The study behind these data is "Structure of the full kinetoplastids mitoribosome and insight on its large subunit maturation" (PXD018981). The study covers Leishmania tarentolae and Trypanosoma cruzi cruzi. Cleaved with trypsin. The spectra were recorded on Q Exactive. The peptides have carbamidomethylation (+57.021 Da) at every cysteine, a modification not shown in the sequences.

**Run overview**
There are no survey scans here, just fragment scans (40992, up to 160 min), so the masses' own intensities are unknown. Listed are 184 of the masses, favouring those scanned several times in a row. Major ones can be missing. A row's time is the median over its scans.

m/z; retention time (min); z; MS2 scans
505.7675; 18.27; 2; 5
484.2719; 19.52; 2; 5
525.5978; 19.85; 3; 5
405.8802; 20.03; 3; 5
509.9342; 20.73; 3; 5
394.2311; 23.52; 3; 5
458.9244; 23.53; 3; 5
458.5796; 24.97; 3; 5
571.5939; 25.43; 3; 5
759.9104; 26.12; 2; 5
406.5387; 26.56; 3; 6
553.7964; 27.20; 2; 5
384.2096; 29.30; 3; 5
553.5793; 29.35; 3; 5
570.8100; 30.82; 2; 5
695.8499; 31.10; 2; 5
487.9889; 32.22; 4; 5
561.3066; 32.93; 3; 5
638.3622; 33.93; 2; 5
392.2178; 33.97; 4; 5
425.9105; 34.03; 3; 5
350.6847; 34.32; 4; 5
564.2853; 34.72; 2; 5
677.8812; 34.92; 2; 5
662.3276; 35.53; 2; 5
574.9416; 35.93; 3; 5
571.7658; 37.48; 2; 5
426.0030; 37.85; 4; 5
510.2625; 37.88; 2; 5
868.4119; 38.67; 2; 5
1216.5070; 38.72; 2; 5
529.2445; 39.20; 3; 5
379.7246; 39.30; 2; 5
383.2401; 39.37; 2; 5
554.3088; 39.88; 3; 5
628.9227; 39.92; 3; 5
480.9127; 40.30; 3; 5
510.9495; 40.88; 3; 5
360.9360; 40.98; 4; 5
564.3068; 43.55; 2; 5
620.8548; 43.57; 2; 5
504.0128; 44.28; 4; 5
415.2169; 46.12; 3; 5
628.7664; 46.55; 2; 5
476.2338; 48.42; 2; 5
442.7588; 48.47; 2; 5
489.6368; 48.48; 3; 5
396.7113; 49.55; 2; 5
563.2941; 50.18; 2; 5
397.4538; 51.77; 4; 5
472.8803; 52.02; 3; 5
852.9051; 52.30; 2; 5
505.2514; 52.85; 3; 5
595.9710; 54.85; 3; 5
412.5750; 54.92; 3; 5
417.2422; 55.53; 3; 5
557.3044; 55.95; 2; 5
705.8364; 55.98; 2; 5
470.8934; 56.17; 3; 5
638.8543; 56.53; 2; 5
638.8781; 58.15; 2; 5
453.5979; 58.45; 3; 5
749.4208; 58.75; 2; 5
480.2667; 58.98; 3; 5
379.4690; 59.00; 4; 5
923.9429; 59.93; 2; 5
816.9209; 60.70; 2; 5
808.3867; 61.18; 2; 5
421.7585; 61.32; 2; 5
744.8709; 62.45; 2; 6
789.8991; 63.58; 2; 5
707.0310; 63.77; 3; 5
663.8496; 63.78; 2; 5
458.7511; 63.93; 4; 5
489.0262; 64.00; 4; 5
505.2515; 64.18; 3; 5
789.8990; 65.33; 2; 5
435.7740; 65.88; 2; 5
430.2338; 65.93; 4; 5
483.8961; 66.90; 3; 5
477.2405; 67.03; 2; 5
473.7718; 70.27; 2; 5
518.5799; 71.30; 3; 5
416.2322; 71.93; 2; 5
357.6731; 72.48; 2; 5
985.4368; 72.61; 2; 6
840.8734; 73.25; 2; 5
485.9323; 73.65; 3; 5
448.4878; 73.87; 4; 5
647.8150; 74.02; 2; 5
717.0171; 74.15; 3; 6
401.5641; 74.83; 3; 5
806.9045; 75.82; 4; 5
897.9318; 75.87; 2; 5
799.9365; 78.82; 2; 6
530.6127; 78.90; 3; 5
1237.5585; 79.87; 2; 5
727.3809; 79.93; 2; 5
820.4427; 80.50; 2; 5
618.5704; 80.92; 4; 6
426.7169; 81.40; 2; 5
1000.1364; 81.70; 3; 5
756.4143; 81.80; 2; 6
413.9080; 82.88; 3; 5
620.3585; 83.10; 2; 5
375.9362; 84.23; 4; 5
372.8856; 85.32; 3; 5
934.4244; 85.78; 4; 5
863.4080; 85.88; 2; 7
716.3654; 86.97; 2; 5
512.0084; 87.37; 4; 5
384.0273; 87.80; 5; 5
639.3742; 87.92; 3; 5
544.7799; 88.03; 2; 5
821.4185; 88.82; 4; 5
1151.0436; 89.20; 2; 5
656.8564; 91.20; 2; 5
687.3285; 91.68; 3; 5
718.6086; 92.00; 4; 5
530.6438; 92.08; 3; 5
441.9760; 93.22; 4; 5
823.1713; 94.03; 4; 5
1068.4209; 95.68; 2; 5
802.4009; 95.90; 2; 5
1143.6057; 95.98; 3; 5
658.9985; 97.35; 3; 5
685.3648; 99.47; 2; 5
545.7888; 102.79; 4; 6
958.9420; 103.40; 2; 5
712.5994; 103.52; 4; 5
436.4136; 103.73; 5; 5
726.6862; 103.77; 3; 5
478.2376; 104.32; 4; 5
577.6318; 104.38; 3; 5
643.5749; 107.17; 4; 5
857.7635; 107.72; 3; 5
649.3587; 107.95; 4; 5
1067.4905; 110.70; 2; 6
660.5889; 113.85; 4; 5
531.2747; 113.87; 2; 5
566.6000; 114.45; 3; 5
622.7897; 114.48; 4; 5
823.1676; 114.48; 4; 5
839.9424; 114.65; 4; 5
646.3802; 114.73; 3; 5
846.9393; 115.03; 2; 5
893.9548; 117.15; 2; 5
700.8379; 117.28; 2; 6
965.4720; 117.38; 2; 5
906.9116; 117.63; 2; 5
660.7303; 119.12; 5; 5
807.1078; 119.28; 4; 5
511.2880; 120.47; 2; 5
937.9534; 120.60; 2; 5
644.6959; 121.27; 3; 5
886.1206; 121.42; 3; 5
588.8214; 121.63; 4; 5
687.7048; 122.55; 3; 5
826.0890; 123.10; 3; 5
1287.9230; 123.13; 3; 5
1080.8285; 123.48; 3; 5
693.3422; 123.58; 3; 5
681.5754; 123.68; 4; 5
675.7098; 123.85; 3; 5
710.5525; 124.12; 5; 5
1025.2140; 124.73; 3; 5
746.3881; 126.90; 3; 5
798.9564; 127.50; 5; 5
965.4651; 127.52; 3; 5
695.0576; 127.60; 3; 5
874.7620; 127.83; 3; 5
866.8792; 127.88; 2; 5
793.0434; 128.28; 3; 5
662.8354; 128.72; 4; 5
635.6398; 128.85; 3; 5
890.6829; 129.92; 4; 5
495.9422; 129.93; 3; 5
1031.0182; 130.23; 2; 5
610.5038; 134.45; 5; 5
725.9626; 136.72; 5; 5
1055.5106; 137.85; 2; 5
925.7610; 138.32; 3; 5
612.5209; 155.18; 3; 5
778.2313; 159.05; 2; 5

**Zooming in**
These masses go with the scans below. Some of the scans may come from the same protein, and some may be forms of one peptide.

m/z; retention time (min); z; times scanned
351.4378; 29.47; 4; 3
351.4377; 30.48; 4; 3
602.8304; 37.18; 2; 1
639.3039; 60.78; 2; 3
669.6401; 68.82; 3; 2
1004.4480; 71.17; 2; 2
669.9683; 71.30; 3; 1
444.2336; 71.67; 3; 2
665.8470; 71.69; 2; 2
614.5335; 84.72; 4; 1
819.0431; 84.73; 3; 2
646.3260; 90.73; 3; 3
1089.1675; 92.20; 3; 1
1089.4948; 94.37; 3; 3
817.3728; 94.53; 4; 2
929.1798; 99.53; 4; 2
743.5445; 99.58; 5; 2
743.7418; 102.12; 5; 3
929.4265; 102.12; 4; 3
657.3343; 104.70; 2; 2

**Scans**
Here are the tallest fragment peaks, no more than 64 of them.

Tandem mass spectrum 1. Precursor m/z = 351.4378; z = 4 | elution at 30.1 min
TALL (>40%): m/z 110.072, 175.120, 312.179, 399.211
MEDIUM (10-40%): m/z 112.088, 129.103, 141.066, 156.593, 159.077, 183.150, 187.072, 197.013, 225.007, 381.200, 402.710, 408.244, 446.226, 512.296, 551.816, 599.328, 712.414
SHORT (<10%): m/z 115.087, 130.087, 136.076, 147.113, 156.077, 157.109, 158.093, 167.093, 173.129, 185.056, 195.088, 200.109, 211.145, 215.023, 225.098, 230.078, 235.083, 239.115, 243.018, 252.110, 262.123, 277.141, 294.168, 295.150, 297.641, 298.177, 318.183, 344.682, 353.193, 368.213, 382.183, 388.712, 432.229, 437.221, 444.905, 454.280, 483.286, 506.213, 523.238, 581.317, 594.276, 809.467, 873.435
Peak annotations: 110.072: imm. H; 112.088: imm. R-NH3; 156.593: y2^2; 157.109: y1-H2O; 158.093: y1-NH3; 159.077: a2; 175.120: y1; 183.150: int. PL-CO; 187.072: b2; 200.109: y3^2; 211.145: int. PL; 225.098: int. SH; 230.078: int. DN; 252.110: int. NH; 294.168: y2-H2O; 295.150: y2-NH3; 297.641: b5^2; 298.177: int. PLS; 312.179: y2; 368.213: y9^3; 381.200: y3-H2O; 382.183: y3-NH3; 399.211: y3; 402.710: b7^2; 437.221: b8-H2O^2; 446.226: b8^2; 454.280: int. RPLS; 483.286: y8^2; 512.296: y4; 523.238: int. DNHR; 551.816: y9^2; 581.317: y5-H2O; 594.276: b5; 599.328: y5; 712.414: y6; 809.467: y7; 873.435: b8-H2O
Interpretation: ADNHRPLSISHR (99%)
Source protein: Uncharacterized protein (LtaPh_2719700, A0A640KKQ5)

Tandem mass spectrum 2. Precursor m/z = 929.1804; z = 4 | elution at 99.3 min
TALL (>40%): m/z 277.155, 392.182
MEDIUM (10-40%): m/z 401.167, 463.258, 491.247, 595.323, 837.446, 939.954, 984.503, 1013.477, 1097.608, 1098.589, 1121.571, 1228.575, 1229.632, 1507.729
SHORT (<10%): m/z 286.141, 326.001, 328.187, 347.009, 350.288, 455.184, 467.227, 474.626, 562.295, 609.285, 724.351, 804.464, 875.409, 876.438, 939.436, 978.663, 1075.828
Peak annotations: 277.155: b2; 286.141: int. DVA; 328.187: int. IDV; 392.182: b3; 401.167: int. DVAD; 463.258: a4; 467.227: y3; 491.247: b4; 562.295: b5; 595.323: y4; 724.351: y5; 837.446: y6; 875.409: y15^2; 939.436: y17^2; 984.503: y7; 1121.571: y8; 1507.729: y12
Interpretation: YIDVADPNNEKASSSSSAGAGANGVDDHFLEKYER (90%)
Source protein: Uncharacterized protein (LtaPh_2719700, A0A640KKQ5)

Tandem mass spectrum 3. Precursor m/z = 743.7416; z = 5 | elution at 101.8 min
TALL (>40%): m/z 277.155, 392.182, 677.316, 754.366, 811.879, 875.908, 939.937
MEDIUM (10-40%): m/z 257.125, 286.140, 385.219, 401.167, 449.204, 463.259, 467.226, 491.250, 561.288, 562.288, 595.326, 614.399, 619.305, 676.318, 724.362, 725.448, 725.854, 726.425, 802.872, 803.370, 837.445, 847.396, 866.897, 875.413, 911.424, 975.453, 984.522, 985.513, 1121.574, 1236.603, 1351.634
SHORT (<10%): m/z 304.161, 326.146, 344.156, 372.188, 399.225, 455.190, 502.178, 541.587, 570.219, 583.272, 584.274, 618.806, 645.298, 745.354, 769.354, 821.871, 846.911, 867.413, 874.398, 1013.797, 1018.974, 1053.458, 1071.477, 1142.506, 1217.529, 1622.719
Against scan 2, this peptide measures about 0.98 Da heavier. Recurring here: that scan's b4, b5, y3, y4, y5, y6, y7 and y8. Moved by the same mass, divided by the ion's charge: scan 2's y15^2 to 875.908, y17^2 to 939.937.
Peak annotations: 257.125: int. AGAG; 277.155: b2; 286.140: int. DVA; 304.161: y2; 326.146: int. PNN; 372.188: int. NEK; 392.182: b3; 399.225: int. IDVA; 401.167: int. DVAD; 455.190: int. PNNE; 463.259: a4; 467.226: y3; 491.250: b4; 541.587: y13^3; 561.288: y8^2; 562.288: b5; 584.274: y15^3; 595.326: y4; 618.806: y9^2; 619.305: y9^2+i; 676.318: y10^2; 677.316: b6; 724.362: y5; 725.854: y11^2; 745.354: y12-H2O^2; 754.366: y12^2; 802.872: y13-H2O^2; 803.370: y13-NH3^2; 811.879: y13^2; 837.445: y6; 847.396: y14^2; 866.897: y15-H2O^2; 874.398: b17-H2O^2; 875.908: y15^2; 911.424: y16^2; 939.937: y17^2; 975.453: y18^2; 984.522: y7; 1018.974: y19^2; 1121.574: y8; 1236.603: y9; 1351.634: y10
Interpretation: YIDVADPNNEKASSSSSAGAGAN[Deamidated]GVDDHFLEKYER (99%)
Source protein: Uncharacterized protein (LtaPh_2719700, A0A640KKQ5)

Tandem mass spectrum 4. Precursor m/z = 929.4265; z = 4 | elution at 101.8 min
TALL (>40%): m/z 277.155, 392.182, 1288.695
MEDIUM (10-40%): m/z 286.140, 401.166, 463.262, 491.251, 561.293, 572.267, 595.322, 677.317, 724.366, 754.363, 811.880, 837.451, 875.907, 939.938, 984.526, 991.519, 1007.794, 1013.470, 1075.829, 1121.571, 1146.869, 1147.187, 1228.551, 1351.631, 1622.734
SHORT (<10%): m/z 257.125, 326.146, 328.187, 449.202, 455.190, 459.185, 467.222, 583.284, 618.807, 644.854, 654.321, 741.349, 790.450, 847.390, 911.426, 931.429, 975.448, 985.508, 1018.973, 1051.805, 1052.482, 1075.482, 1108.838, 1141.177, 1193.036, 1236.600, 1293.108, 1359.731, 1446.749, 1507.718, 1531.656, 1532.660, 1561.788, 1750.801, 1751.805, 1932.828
Same neutral mass as scan 3, in a different charge state and at about the same time. Recurring here: that scan's y12^2, y13^2, y14^2, y15^2, y16^2, y17^2, y18^2 and y19^2.
Peak annotations: 257.125: int. AGAG; 277.155: b2; 286.140: int. DVA; 326.146: int. PNN; 328.187: int. IDV; 392.182: b3; 401.166: int. DVAD; 455.190: int. PNNE; 467.222: y3; 491.251: b4; 561.293: y8^2; 583.284: int. PNNEK; 595.322: y4; 618.807: y9^2; 654.321: int. PNNEKA; 677.317: b6; 724.366: y5; 754.363: y12^2; 811.880: y13^2; 837.451: y6; 847.390: y14^2; 875.907: y15^2; 911.426: y16^2; 931.429: y17-NH3^2; 939.938: y17^2; 975.448: y18^2; 984.526: y7; 1013.470: y29^3; 1018.973: y19^2; 1051.805: y30^3; 1075.482: y31^3; 1121.571: y8; 1146.869: y33^3; 1193.036: y23^2; 1228.551: y24^2; 1236.600: y9; 1351.631: y10; 1507.718: y12; 1622.734: y13; 1750.801: y15; 1751.805: y15+i
Interpretation: YIDVADPNNEKASSSSSAGAGAN[Deamidated]GVDDHFLEKYER (99%)
Source protein: Uncharacterized protein (LtaPh_2719700, A0A640KKQ5)

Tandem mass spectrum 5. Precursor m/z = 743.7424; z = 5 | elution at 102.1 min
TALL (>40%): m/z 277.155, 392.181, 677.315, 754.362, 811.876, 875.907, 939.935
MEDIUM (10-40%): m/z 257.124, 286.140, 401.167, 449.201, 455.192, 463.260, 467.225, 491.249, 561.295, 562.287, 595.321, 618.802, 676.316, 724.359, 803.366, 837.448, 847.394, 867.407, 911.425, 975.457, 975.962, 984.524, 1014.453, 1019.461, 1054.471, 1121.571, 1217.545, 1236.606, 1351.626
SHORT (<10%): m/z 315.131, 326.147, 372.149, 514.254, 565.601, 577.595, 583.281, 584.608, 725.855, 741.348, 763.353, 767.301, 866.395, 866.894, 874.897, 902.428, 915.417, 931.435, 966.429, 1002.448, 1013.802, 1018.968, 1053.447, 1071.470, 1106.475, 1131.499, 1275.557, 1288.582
Same neutral mass as scan 4, in a different charge state and at about the same time. Shared peaks include that scan's y12^2, y13^2, y14^2, y15^2, y16^2, y17^2, y18^2 and y19^2.
Peak annotations: 257.124: int. AGAG; 277.155: b2; 286.140: int. DVA; 315.131: int. AGAN[Deamidated]; 326.147: int. PNN; 392.181: b3; 401.167: int. DVAD; 455.192: int. PNNE; 467.225: y3; 491.249: b4; 561.295: y8^2; 562.287: b5; 583.281: int. PNNEK; 595.321: y4; 618.802: y9^2; 676.316: y10^2; 677.315: b6; 724.359: y5; 725.855: y11^2; 754.362: y12^2; 803.366: y13-NH3^2; 811.876: y13^2; 837.448: y6; 847.394: y14^2; 866.894: y15-H2O^2; 875.907: y15^2; 902.428: y16-H2O^2; 911.425: y16^2; 939.935: y17^2; 975.457: y18^2; 975.962: y18^2+i; 984.524: y7; 1002.448: b9; 1018.968: y19^2; 1019.461: y19^2+i; 1121.571: y8; 1131.499: b10; 1236.606: y9; 1351.626: y10
Interpretation: YIDVADPNNEKASSSSSAGAGAN[Deamidated]GVDDHFLEKYER (99%)
Source protein: Uncharacterized protein (LtaPh_2719700, A0A640KKQ5)

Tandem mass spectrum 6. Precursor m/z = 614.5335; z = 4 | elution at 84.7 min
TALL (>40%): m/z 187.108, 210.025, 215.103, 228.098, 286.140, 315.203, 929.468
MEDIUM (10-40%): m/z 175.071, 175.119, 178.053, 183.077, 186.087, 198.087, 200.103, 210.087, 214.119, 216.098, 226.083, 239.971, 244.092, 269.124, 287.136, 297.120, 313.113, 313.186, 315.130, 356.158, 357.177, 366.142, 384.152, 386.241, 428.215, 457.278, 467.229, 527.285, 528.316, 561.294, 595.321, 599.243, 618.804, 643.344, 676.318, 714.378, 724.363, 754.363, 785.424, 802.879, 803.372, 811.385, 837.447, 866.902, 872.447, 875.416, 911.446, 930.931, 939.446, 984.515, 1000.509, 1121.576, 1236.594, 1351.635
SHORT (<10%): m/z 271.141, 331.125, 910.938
Compared with scan 2, this peptide measures about 1258.59 Da lighter. Recurring here: scan 2's y3, y4, y5, y6, y7, y8, y15^2 and y17^2.
Peak annotations: 175.119: y1; 186.087: int. GAG; 198.087: int. SAG-H2O; 200.103: int. AGA; 216.098: int. SAG; 228.098: b3-H2O; 271.141: int. NGV; 287.136: y2-NH3; 315.130: b4-H2O; 467.229: y3; 561.294: y8^2; 595.321: y4; 618.804: y9^2; 676.318: y10^2; 724.363: y5; 754.363: y12^2; 802.879: y13-NH3^2; 811.385: y13^2; 837.447: y6; 866.902: y15-NH3^2; 875.416: y15^2; 910.938: y16^2; 911.446: y16^2+i; 930.931: y17-NH3^2; 939.446: y17^2; 984.515: y7; 1121.576: y8; 1236.594: y9; 1351.635: y10
Interpretation: ASSSSSAGAGANGVDDHFLEKYER (99%)
Source protein: Uncharacterized protein (LtaPh_2719700, A0A640KKQ5)
Likely interfering peptide: DVAAAVASGTAGSAADAAAPAK/3 at m/z 614.98, with 215.103: b2; 286.140: b3; 315.203: y3; 357.177: b4; 386.241: y4; 428.215: b5; 457.278: y5; 527.285: b6; 528.316: y6; 643.344: y7; 714.378: y8; 872.447: y10; 929.468: y11; 1000.509: y12

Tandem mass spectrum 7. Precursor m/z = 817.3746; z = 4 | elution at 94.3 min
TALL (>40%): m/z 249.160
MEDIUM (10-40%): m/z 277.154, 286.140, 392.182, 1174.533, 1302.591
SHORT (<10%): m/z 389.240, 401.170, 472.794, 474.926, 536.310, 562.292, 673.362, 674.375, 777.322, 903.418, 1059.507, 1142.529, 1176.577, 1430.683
Compared with scan 3, the neutral mass is about 448.20 Da lighter. Shared peaks include that scan's b2, b3 and b5. Moved by the same mass: that scan's y6 to 389.240 (y3 here), y7 to 536.310 (y4 here), y8 to 673.362 (y5 here), y10 to 903.418 (y7 here).
Peak annotations: 249.160: a2; 277.154: b2; 286.140: int. DVA; 389.240: y3; 392.182: b3; 536.310: y4; 562.292: b5; 673.362: y5; 903.418: y7; 1059.507: y9; 1174.533: y10; 1302.591: y12
Interpretation: YIDVADPNNEKASSSSSAGAGAN[Deamidated]GVDDHFLEK (90%)
Source protein: Uncharacterized protein (LtaPh_2719700, A0A640KKQ5)

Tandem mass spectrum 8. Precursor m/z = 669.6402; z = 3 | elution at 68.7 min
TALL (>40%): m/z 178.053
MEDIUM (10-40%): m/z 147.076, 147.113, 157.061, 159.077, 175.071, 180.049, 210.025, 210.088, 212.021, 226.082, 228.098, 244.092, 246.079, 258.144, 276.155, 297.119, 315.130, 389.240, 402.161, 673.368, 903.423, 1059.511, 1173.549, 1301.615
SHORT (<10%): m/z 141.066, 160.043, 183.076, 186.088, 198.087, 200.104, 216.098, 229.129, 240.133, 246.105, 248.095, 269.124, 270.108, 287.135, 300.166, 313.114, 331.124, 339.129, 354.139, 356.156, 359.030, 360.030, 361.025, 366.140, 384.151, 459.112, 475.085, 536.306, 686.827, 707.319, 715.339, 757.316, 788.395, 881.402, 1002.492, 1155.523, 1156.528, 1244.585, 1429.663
Against scan 6, this peptide measures about 448.21 Da lighter. Moved by the same mass: scan 6's y4 to 147.113 (y1 here), y5 to 276.155 (y2 here), y6 to 389.240 (y3 here), y7 to 536.306 (y4 here), y8 to 673.368 (y5 here).
Peak annotations: 141.066: b2-H2O; 147.076: int. SS-CO; 147.113: y1; 157.061: int. SS-H2O; 159.077: b2; 175.071: int. SS; 186.088: int. AN; 198.087: int. SAG-H2O; 200.104: int. AGA; 216.098: int. SAG; 228.098: b3-H2O; 246.105: b3; 258.144: y2-H2O; 276.155: y2; 287.135: int. SAGA; 315.130: b4-H2O; 389.240: y3; 402.161: b5-H2O; 536.306: y4; 673.368: y5; 686.827: y13^2; 715.339: y14^2; 788.395: y6; 881.402: y18^2; 903.423: y7; 1002.492: y8; 1059.511: y9; 1156.528: y10-NH3; 1173.549: y10; 1244.585: y11; 1301.615: y12; 1429.663: y14
Interpretation: ASSSSSAGAGANGVDDHFLEK (99%)
Source protein: Uncharacterized protein (LtaPh_2719700, A0A640KKQ5)

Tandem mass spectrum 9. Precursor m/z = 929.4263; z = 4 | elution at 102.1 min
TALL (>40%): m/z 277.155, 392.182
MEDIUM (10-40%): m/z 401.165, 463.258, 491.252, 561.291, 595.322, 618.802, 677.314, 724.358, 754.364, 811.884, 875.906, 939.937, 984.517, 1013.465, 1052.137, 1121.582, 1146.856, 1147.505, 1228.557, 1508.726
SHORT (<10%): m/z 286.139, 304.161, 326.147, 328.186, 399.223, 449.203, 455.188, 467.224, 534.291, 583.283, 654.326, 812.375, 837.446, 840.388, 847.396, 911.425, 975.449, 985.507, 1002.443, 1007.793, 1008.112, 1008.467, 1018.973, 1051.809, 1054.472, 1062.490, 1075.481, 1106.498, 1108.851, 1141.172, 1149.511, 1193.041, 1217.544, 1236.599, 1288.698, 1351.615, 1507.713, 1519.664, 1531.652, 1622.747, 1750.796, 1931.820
The same neutral mass as scan 5, at another charge and at about the same time. Recurring here: that scan's y12^2, y13^2, y14^2, y15^2, y16^2, y17^2, y18^2 and y19^2.
Peak annotations: 277.155: b2; 286.139: int. DVA; 304.161: y2; 326.147: int. PNN; 328.186: int. IDV; 392.182: b3; 399.223: int. IDVA; 401.165: int. DVAD; 455.188: int. PNNE; 463.258: a4; 467.224: y3; 491.252: b4; 534.291: int. LEKY; 561.291: y8^2; 583.283: int. PNNEK; 595.322: y4; 618.802: y9^2; 654.326: int. PNNEKA; 677.314: b6; 724.358: y5; 754.364: y12^2; 811.884: y13^2; 837.446: y6; 847.396: y14^2; 875.906: y15^2; 911.425: y16^2; 939.937: y17^2; 975.449: y18^2; 984.517: y7; 1002.443: b9; 1013.465: y29^3; 1018.973: y19^2; 1051.809: y30^3; 1052.137: y30^3+i; 1062.490: y20^2; 1075.481: y31^3; 1121.582: y8; 1146.856: y33^3; 1149.511: y22^2; 1193.041: y23^2; 1228.557: y24^2; 1236.599: y9; 1351.615: y10; 1507.713: y12; 1508.726: y12+i; 1519.664: y29^2; 1622.747: y13; 1750.796: y15
Interpretation: YIDVADPNNEKASSSSSAGAGAN[Deamidated]GVDDHFLEKYER (99%)
Source protein: Uncharacterized protein (LtaPh_2719700, A0A640KKQ5)

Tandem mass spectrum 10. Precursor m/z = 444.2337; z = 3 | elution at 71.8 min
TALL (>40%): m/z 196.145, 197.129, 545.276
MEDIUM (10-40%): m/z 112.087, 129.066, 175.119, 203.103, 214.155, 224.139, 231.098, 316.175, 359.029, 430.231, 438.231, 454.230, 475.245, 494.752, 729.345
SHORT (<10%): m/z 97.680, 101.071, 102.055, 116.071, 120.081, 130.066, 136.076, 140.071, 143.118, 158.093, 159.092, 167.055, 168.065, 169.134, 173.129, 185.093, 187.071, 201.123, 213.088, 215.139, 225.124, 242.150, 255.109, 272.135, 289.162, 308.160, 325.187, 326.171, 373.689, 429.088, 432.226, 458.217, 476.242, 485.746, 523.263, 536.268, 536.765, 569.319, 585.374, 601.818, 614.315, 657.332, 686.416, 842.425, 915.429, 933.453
Peak annotations: 101.071: a1; 102.055: imm. E; 112.087: imm. R-NH3; 158.093: y1-NH3; 159.092: imm. W; 175.119: y1; 197.129: int. IT-H2O; 203.103: int. TE-CO; 213.088: int. TE-H2O; 214.155: a2; 215.139: int. IT; 224.139: b2-H2O; 225.124: b2-NH3; 231.098: int. TE; 242.150: b2; 272.135: y2-NH3; 289.162: y2; 316.175: y4^2; 325.187: b3-H2O; 326.171: b3-NH3; 373.689: y5^2; 430.231: y6^2; 438.231: parent-H2O^3; 454.230: b4-H2O; 458.217: y3-NH3; 475.245: y3; 485.746: y7-H2O^2; 494.752: y7^2; 536.268: y8-H2O^2; 536.765: y8-NH3^2; 545.276: y8^2; 601.818: y9^2; 614.315: y4-NH3; 729.345: y5-NH3; 842.425: y6-NH3
Interpretation: QITEIDRWNR (99%)
Source protein: Uncharacterized protein (LtaPh_2719700, A0A640KKQ5)

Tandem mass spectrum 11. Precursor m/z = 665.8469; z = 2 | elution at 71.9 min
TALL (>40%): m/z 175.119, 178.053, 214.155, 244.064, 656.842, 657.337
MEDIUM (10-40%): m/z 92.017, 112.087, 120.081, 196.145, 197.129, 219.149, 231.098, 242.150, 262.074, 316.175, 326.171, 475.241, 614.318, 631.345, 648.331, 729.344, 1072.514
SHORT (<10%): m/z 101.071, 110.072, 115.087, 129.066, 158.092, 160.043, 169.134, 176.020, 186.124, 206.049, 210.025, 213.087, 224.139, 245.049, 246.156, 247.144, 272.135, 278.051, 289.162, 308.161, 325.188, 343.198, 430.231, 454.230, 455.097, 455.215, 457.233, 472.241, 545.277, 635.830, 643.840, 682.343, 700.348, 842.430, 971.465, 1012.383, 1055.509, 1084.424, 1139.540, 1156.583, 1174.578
The same neutral mass as scan 10, in a different charge state and at about the same time. Recurring here: scan 10's b2, y1, y2, y3, y6^2 and y8^2.
Peak annotations: 101.071: a1; 112.087: imm. R-NH3; 158.092: y1-NH3; 175.119: y1; 213.087: int. TE-H2O; 214.155: a2; 224.139: b2-H2O; 231.098: int. TE; 242.150: b2; 272.135: y2-NH3; 289.162: y2; 325.188: b3-H2O; 326.171: b3-NH3; 343.198: b3; 430.231: y6^2; 454.230: b4-H2O; 455.215: b4-NH3; 457.233: y3-H2O; 472.241: b4; 475.241: y3; 545.277: y8^2; 614.318: y4-NH3; 631.345: y4; 656.842: parent-H2O^2; 657.337: parent-NH3^2; 682.343: b6-H2O; 700.348: b6; 729.344: y5-NH3; 842.430: y6-NH3; 971.465: y7-NH3; 1072.514: y8-NH3; 1139.540: b9-NH3; 1156.583: b9
Interpretation: QITEIDRWNR (99%)
Source protein: Uncharacterized protein (LtaPh_2719700, A0A640KKQ5)

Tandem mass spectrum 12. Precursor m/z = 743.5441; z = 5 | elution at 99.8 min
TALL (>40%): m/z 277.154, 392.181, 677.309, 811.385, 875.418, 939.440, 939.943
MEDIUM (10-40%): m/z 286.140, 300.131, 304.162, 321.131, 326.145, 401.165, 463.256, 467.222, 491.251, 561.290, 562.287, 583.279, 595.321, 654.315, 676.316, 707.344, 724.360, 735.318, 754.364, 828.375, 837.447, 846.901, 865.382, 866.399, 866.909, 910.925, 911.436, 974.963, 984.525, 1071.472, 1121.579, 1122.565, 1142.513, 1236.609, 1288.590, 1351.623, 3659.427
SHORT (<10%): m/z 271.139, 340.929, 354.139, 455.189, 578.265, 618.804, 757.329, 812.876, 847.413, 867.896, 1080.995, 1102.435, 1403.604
Same neutral mass as scan 2, in a different charge state and at about the same time. Shared peaks include scan 2's y3, y4, y5, y6, y7, y8, y15^2 and y17^2.
Peak annotations: 271.139: int. NGV; 277.154: b2; 286.140: int. DVA; 300.131: int. GANG; 304.162: y2; 326.145: int. PNN; 392.181: b3; 401.165: int. DVAD; 455.189: int. PNNE; 463.256: a4; 467.222: y3; 491.251: b4; 561.290: y8^2; 562.287: b5; 583.279: int. PNNEK; 595.321: y4; 618.804: y9^2; 676.316: y10^2; 677.309: b6; 707.344: y5-NH3; 724.360: y5; 754.364: y12^2; 811.385: y13^2; 837.447: y6; 846.901: y14^2; 866.399: y15-H2O^2; 866.909: y15-NH3^2; 875.418: y15^2; 910.925: y16^2; 939.440: y17^2; 939.943: y17^2+i; 974.963: y18^2; 984.525: y7; 1121.579: y8; 1236.609: y9; 1351.623: y10
Interpretation: YIDVADPNNEKASSSSSAGAGANGVDDHFLEKYER (99%)
Source protein: Uncharacterized protein (LtaPh_2719700, A0A640KKQ5)

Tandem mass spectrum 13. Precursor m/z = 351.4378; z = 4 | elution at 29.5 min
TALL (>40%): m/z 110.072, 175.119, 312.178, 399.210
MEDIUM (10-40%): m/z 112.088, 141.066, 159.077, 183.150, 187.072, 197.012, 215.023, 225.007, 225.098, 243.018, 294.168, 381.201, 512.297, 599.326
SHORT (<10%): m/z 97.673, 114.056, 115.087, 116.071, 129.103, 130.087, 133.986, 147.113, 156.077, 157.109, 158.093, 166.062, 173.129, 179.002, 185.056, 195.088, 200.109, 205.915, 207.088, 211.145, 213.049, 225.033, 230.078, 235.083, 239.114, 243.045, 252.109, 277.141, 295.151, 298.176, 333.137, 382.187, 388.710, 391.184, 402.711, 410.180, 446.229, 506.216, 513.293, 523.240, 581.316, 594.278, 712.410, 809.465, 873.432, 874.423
Same precursor as scan 1. Shared peaks include scan 1's y1, y2, y3, y3^2, y4, y5, y6 and y7.
Peak annotations: 110.072: imm. H; 112.088: imm. R-NH3; 157.109: y1-H2O; 158.093: y1-NH3; 159.077: a2; 175.119: y1; 183.150: int. PL-CO; 187.072: b2; 200.109: y3^2; 207.088: int. SH-H2O; 211.145: int. PL; 225.098: int. SH; 230.078: int. DN; 252.109: int. NH; 294.168: y2-H2O; 295.151: y2-NH3; 298.176: int. PLS; 312.178: y2; 381.201: y3-H2O; 382.187: y3-NH3; 399.210: y3; 402.711: b7^2; 446.229: b8^2; 512.297: y4; 523.240: int. DNHR; 581.316: y5-H2O; 594.278: b5; 599.326: y5; 712.410: y6; 809.465: y7; 873.432: b8-H2O; 874.423: b8-NH3
Interpretation: ADNHRPLSISHR (99%)
Source protein: Uncharacterized protein (LtaPh_2719700, A0A640KKQ5)

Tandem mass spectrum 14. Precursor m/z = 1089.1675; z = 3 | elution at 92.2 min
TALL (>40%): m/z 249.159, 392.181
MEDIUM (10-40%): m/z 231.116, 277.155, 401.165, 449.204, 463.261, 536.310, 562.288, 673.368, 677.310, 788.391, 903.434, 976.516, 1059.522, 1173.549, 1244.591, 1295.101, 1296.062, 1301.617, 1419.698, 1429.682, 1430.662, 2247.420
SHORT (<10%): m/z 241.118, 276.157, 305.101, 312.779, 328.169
Compared with scan 7, the neutral mass is about 0.99 Da lighter. Shared peaks include scan 7's b2, b3, b5, y4, y5, y7 and y9. Shifted by that mass: that scan's y10 to 1173.549, y12 to 1301.617.
Peak annotations: 249.159: a2; 276.157: y2; 277.155: b2; 392.181: b3; 401.165: int. DVAD; 536.310: y4; 562.288: b5; 673.368: y5; 677.310: b6; 788.391: y6; 903.434: y7; 1059.522: y9; 1173.549: y10; 1244.591: y11; 1295.101: y26^2; 1301.617: y12; 1429.682: y14
Interpretation: YIDVADPNNEKASSSSSAGAGANGVDDHFLEK (90%)
Source protein: Uncharacterized protein (LtaPh_2719700, A0A640KKQ5)

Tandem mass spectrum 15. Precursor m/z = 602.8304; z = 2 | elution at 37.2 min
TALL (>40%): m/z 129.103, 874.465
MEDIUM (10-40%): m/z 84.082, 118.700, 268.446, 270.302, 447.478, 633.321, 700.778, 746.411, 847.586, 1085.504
Peak annotations: 84.082: imm. K-NH3; 633.321: y5; 746.411: y6; 874.465: y7
Interpretation: TTKQITEIDR (90%)
Source protein: Uncharacterized protein (LtaPh_2719700, A0A640KKQ5)

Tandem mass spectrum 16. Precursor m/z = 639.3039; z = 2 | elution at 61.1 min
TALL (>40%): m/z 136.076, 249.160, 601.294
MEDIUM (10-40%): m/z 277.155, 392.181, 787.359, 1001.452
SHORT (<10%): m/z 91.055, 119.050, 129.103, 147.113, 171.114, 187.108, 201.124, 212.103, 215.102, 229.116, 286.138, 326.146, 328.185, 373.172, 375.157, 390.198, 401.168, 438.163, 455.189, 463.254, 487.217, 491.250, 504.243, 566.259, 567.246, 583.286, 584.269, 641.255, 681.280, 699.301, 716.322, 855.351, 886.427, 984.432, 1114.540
Compared with scan 12, the neutral mass is about 2436.09 Da lighter. The peaks in common include that scan's b2, b3 and b4.
Peak annotations: 129.103: y1-H2O; 136.076: imm. Y; 147.113: y1; 171.114: int. VA; 187.108: int. DV-CO; 201.124: int. ID-CO; 212.103: int. PN; 215.102: int. DV; 229.116: int. ID; 249.160: a2; 277.155: b2; 286.138: int. DVA; 326.146: int. PNN; 328.185: int. IDV; 373.172: y3-NH3; 390.198: y3; 392.181: b3; 401.168: int. DVAD; 455.189: int. PNNE; 463.254: a4; 487.217: y4-NH3; 491.250: b4; 504.243: y4; 583.286: y5-H2O; 584.269: y5-NH3; 601.294: y5; 699.301: y6-NH3; 716.322: y6; 787.359: y7; 886.427: y8; 1001.452: y9; 1114.540: y10
Interpretation: YIDVADPNNEK (99%)
Source protein: Uncharacterized protein (LtaPh_2719700, A0A640KKQ5)

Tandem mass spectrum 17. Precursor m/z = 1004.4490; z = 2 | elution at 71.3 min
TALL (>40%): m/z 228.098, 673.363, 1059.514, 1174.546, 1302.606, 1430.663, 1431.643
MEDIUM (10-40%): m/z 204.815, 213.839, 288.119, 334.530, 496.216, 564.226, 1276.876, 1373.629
Compared with scan 8, this peptide measures about 0.98 Da heavier. Shared peaks include scan 8's y5 and y9. Moved by the same mass: scan 8's y10 to 1174.546, y12 to 1302.606, y14 to 1430.663.
Peak annotations: 228.098: b3-H2O; 673.363: y5; 1059.514: y9; 1174.546: y10; 1302.606: y12; 1373.629: y13; 1430.663: y14
Interpretation: ASSSSSAGAGAN[Deamidated]GVDDHFLEK (90%)
Source protein: Uncharacterized protein (LtaPh_2719700, A0A640KKQ5)

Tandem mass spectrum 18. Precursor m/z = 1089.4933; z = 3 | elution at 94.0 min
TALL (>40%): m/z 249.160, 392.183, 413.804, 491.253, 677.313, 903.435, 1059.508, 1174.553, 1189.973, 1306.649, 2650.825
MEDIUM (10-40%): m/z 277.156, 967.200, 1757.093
Same neutral mass as scan 7, at another charge and at about the same time. The peaks in common include that scan's b2, b3, y7, y9 and y10.
Peak annotations: 249.160: a2; 277.156: b2; 392.183: b3; 491.253: b4; 677.313: b6; 903.435: y7; 1059.508: y9; 1174.553: y10
Interpretation: YIDVADPNNEKASSSSSAGAGAN[Deamidated]GVDDHFLEK (55%)
Source protein: Uncharacterized protein (LtaPh_2719700, A0A640KKQ5), if the peptide is right

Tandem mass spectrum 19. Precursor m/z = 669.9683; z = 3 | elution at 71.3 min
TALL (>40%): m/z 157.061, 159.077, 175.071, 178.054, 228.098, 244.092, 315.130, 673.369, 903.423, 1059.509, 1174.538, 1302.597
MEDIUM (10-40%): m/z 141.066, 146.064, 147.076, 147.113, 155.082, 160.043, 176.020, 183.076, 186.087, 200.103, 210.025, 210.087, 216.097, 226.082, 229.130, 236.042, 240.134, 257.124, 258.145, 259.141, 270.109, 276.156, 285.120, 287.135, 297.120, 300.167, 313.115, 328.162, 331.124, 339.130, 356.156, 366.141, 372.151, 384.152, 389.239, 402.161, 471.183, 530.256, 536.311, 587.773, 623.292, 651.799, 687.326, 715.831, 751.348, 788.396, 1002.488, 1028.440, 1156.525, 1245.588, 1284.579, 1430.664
The same neutral mass as scan 17, in a different charge state and at about the same time. Shared peaks include scan 17's y5, y9, y10, y12 and y14.
Peak annotations: 141.066: b2-H2O; 147.076: int. SS-CO; 147.113: y1; 157.061: int. SS-H2O; 159.077: b2; 175.071: int. SS; 186.087: int. GAG; 200.103: int. AGA; 216.097: int. SAG; 228.098: b3-H2O; 244.092: int. GAN[Deamidated]; 257.124: int. AGAG; 258.145: y2-H2O; 276.156: y2; 287.135: int. SAGA; 315.130: b4-H2O; 389.239: y3; 402.161: b5-H2O; 530.256: y9^2; 536.311: y4; 587.773: y10^2; 623.292: y11^2; 651.799: y12^2; 673.369: y5; 687.326: y13^2; 715.831: y14^2; 751.348: y15^2; 788.396: y6; 903.423: y7; 1002.488: y8; 1059.509: y9; 1156.525: y10-H2O; 1174.538: y10; 1245.588: y11; 1284.579: y12-H2O; 1302.597: y12; 1430.664: y14
Interpretation: ASSSSSAGAGAN[Deamidated]GVDDHFLEK (99%)
Source protein: Uncharacterized protein (LtaPh_2719700, A0A640KKQ5)

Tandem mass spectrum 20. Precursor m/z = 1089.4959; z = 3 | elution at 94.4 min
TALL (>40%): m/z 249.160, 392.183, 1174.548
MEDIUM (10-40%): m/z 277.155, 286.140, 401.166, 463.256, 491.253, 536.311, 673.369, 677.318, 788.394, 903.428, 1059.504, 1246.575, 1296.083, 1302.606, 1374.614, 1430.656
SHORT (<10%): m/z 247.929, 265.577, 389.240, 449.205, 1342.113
The same neutral mass as scan 7, in a different charge state and at about the same time. The peaks in common include scan 7's b3, y3, y4, y5, y7, y9, y10 and y12.
Peak annotations: 249.160: a2; 277.155: b2; 286.140: int. DVA; 389.240: y3; 392.183: b3; 401.166: int. DVAD; 463.256: a4; 491.253: b4; 536.311: y4; 673.369: y5; 677.318: b6; 788.394: y6; 903.428: y7; 1059.504: y9; 1174.548: y10; 1302.606: y12; 1430.656: y14
Interpretation: YIDVADPNNEKASSSSSAGAGAN[Deamidated]GVDDHFLEK (90%)
Source protein: Uncharacterized protein (LtaPh_2719700, A0A640KKQ5)

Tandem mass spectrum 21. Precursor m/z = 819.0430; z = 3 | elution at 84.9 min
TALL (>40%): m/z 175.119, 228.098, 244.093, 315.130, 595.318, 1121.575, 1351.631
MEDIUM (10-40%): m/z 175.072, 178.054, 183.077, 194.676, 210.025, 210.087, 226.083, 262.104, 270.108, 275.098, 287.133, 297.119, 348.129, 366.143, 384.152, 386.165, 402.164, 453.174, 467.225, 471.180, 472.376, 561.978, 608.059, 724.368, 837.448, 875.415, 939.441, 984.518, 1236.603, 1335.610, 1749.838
Same neutral mass as scan 6, at another charge and at about the same time. Shared peaks include that scan's y5, y6, y7, y8, y9, y10, y15^2 and y17^2.
Peak annotations: 175.072: int. SS; 175.119: y1; 228.098: b3-H2O; 244.093: int. SSS-H2O; 262.104: int. SSS; 287.133: y2-NH3; 315.130: b4-H2O; 386.165: int. NGVD; 402.164: b5-H2O; 467.225: y3; 595.318: y4; 724.368: y5; 837.448: y6; 875.415: y15^2; 939.441: y17^2; 984.518: y7; 1121.575: y8; 1236.603: y9; 1351.631: y10; 1749.838: y15
Interpretation: ASSSSSAGAGANGVDDHFLEKYER (90%)
Source protein: Uncharacterized protein (LtaPh_2719700, A0A640KKQ5)

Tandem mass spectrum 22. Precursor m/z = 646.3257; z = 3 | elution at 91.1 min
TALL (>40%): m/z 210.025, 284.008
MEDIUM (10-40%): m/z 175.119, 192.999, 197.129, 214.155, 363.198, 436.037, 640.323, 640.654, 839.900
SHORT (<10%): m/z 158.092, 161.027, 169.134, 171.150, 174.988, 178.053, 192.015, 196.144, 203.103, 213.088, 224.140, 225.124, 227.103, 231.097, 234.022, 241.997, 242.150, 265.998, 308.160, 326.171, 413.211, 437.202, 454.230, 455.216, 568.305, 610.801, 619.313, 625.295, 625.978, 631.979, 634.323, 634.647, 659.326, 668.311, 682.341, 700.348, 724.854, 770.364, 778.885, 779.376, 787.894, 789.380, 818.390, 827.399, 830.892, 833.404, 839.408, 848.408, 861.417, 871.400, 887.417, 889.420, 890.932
Relative to scan 10, the neutral mass is about 606.28 Da heavier. Shared peaks include scan 10's b2 and y1. Moved by the same mass, divided by the ion's charge: that scan's y4^2 to 619.313 (y9^2 here), y8^2 to 848.408 (y13^2 here).
Peak annotations: 158.092: y1-NH3; 175.119: y1; 214.155: a2; 224.140: b2-H2O; 225.124: b2-NH3; 242.150: b2; 326.171: b3-NH3; 363.198: y3; 454.230: b4-H2O; 455.216: b4-NH3; 610.801: y9-NH3^2; 619.313: y9^2; 625.295: y5; 640.323: parent-H2O^3; 640.654: parent-NH3^3; 668.311: y10-NH3^2; 682.341: b6-H2O; 700.348: b6; 724.854: y11-NH3^2; 778.885: b12-H2O^2; 779.376: b12-NH3^2; 787.894: b12^2; 789.380: y12-NH3^2; 839.408: y13-H2O^2; 839.900: y13-NH3^2; 848.408: y13^2
Interpretation: QITEIDRWNRFDTSR (90%)
Source protein: Uncharacterized protein (LtaPh_2719700, A0A640KKQ5)

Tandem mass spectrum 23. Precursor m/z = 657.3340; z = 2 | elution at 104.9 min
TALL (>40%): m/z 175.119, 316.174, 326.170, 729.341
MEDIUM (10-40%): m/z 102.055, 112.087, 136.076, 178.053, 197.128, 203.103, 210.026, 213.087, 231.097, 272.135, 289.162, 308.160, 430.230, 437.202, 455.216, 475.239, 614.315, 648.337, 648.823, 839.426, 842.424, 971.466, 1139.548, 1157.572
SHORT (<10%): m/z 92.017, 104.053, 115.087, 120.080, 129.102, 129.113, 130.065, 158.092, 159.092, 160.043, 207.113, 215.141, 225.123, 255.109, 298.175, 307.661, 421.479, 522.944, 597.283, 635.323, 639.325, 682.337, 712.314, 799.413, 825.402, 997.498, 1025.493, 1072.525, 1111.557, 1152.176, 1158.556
Against scan 11, the neutral mass is about 17.03 Da lighter. Shared peaks include scan 11's y1, y2, y3 and y6^2. Moved by the same mass: scan 11's b2 to 225.123, b3 to 326.170, b4 to 455.216, b9 to 1139.548.
Peak annotations: 102.055: imm. E; 112.087: imm. R-NH3; 129.113: imm. R; 158.092: y1-NH3; 159.092: imm. W; 175.119: y1; 197.128: a2; 203.103: int. TE-CO; 207.113: b2-H2O; 213.087: int. TE-H2O; 215.141: int. IT; 225.123: b2; 231.097: int. TE; 272.135: y2-NH3; 289.162: y2; 298.175: a3; 308.160: b3-H2O; 326.170: b3; 430.230: y6^2; 437.202: b4-H2O; 455.216: b4; 475.239: y3; 614.315: y4-NH3; 648.337: parent-H2O^2; 648.823: parent-NH3^2; 729.341: y5-NH3; 839.426: b7; 842.424: y6-NH3; 971.466: y7-NH3; 1025.493: b8; 1072.525: y8-NH3; 1111.557: a9; 1139.548: b9
Interpretation: [Gln->pyro-Glu]-QITEIDRWNR (99%)
Source protein: Uncharacterized protein (LtaPh_2719700, A0A640KKQ5)

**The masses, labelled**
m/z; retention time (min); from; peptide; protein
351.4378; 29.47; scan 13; ADNHRPLSISHR; Uncharacterized protein (A0A640KKQ5)
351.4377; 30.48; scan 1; ADNHRPLSISHR; Uncharacterized protein (A0A640KKQ5)
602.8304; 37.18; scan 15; TTKQITEIDR; Uncharacterized protein (A0A640KKQ5)
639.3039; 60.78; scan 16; YIDVADPNNEK; Uncharacterized protein (A0A640KKQ5)
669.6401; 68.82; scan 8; ASSSSSAGAGANGVDDHFLEK; Uncharacterized protein (A0A640KKQ5)
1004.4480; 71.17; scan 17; ASSSSSAGAGAN[Deamidated]GVDDHFLEK; Uncharacterized protein (A0A640KKQ5)
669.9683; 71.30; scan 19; ASSSSSAGAGAN[Deamidated]GVDDHFLEK; Uncharacterized protein (A0A640KKQ5)
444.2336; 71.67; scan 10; QITEIDRWNR; Uncharacterized protein (A0A640KKQ5)
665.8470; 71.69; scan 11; QITEIDRWNR; Uncharacterized protein (A0A640KKQ5)
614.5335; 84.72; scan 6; ASSSSSAGAGANGVDDHFLEKYER; Uncharacterized protein (A0A640KKQ5)
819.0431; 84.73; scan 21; ASSSSSAGAGANGVDDHFLEKYER; Uncharacterized protein (A0A640KKQ5)
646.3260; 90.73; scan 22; QITEIDRWNRFDTSR; Uncharacterized protein (A0A640KKQ5)
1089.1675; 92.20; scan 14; YIDVADPNNEKASSSSSAGAGANGVDDHFLEK; Uncharacterized protein (A0A640KKQ5)
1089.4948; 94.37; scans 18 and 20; YIDVADPNNEKASSSSSAGAGAN[Deamidated]GVDDHFLEK; Uncharacterized protein (A0A640KKQ5)
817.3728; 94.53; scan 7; YIDVADPNNEKASSSSSAGAGAN[Deamidated]GVDDHFLEK; Uncharacterized protein (A0A640KKQ5)
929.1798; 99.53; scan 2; YIDVADPNNEKASSSSSAGAGANGVDDHFLEKYER; Uncharacterized protein (A0A640KKQ5)
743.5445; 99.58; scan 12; YIDVADPNNEKASSSSSAGAGANGVDDHFLEKYER; Uncharacterized protein (A0A640KKQ5)
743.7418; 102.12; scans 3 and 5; YIDVADPNNEKASSSSSAGAGAN[Deamidated]GVDDHFLEKYER; Uncharacterized protein (A0A640KKQ5)
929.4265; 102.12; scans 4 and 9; YIDVADPNNEKASSSSSAGAGAN[Deamidated]GVDDHFLEKYER; Uncharacterized protein (A0A640KKQ5)
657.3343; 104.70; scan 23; [Gln->pyro-Glu]-QITEIDRWNR; Uncharacterized protein (A0A640KKQ5)

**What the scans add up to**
- Scans 1, 2, 3, 4, 5, 6, 7, 8, 9, 10, 11, 12, 13, 14, 15, 16, 17, 19, 20, 21, 22 and 23: 9 peptides of Uncharacterized protein (LtaPh_2719700, A0A640KKQ5). These scans cover residues 1022-1056 and 1069-1098 of its 1249 residues. Scan 18 may belong here too.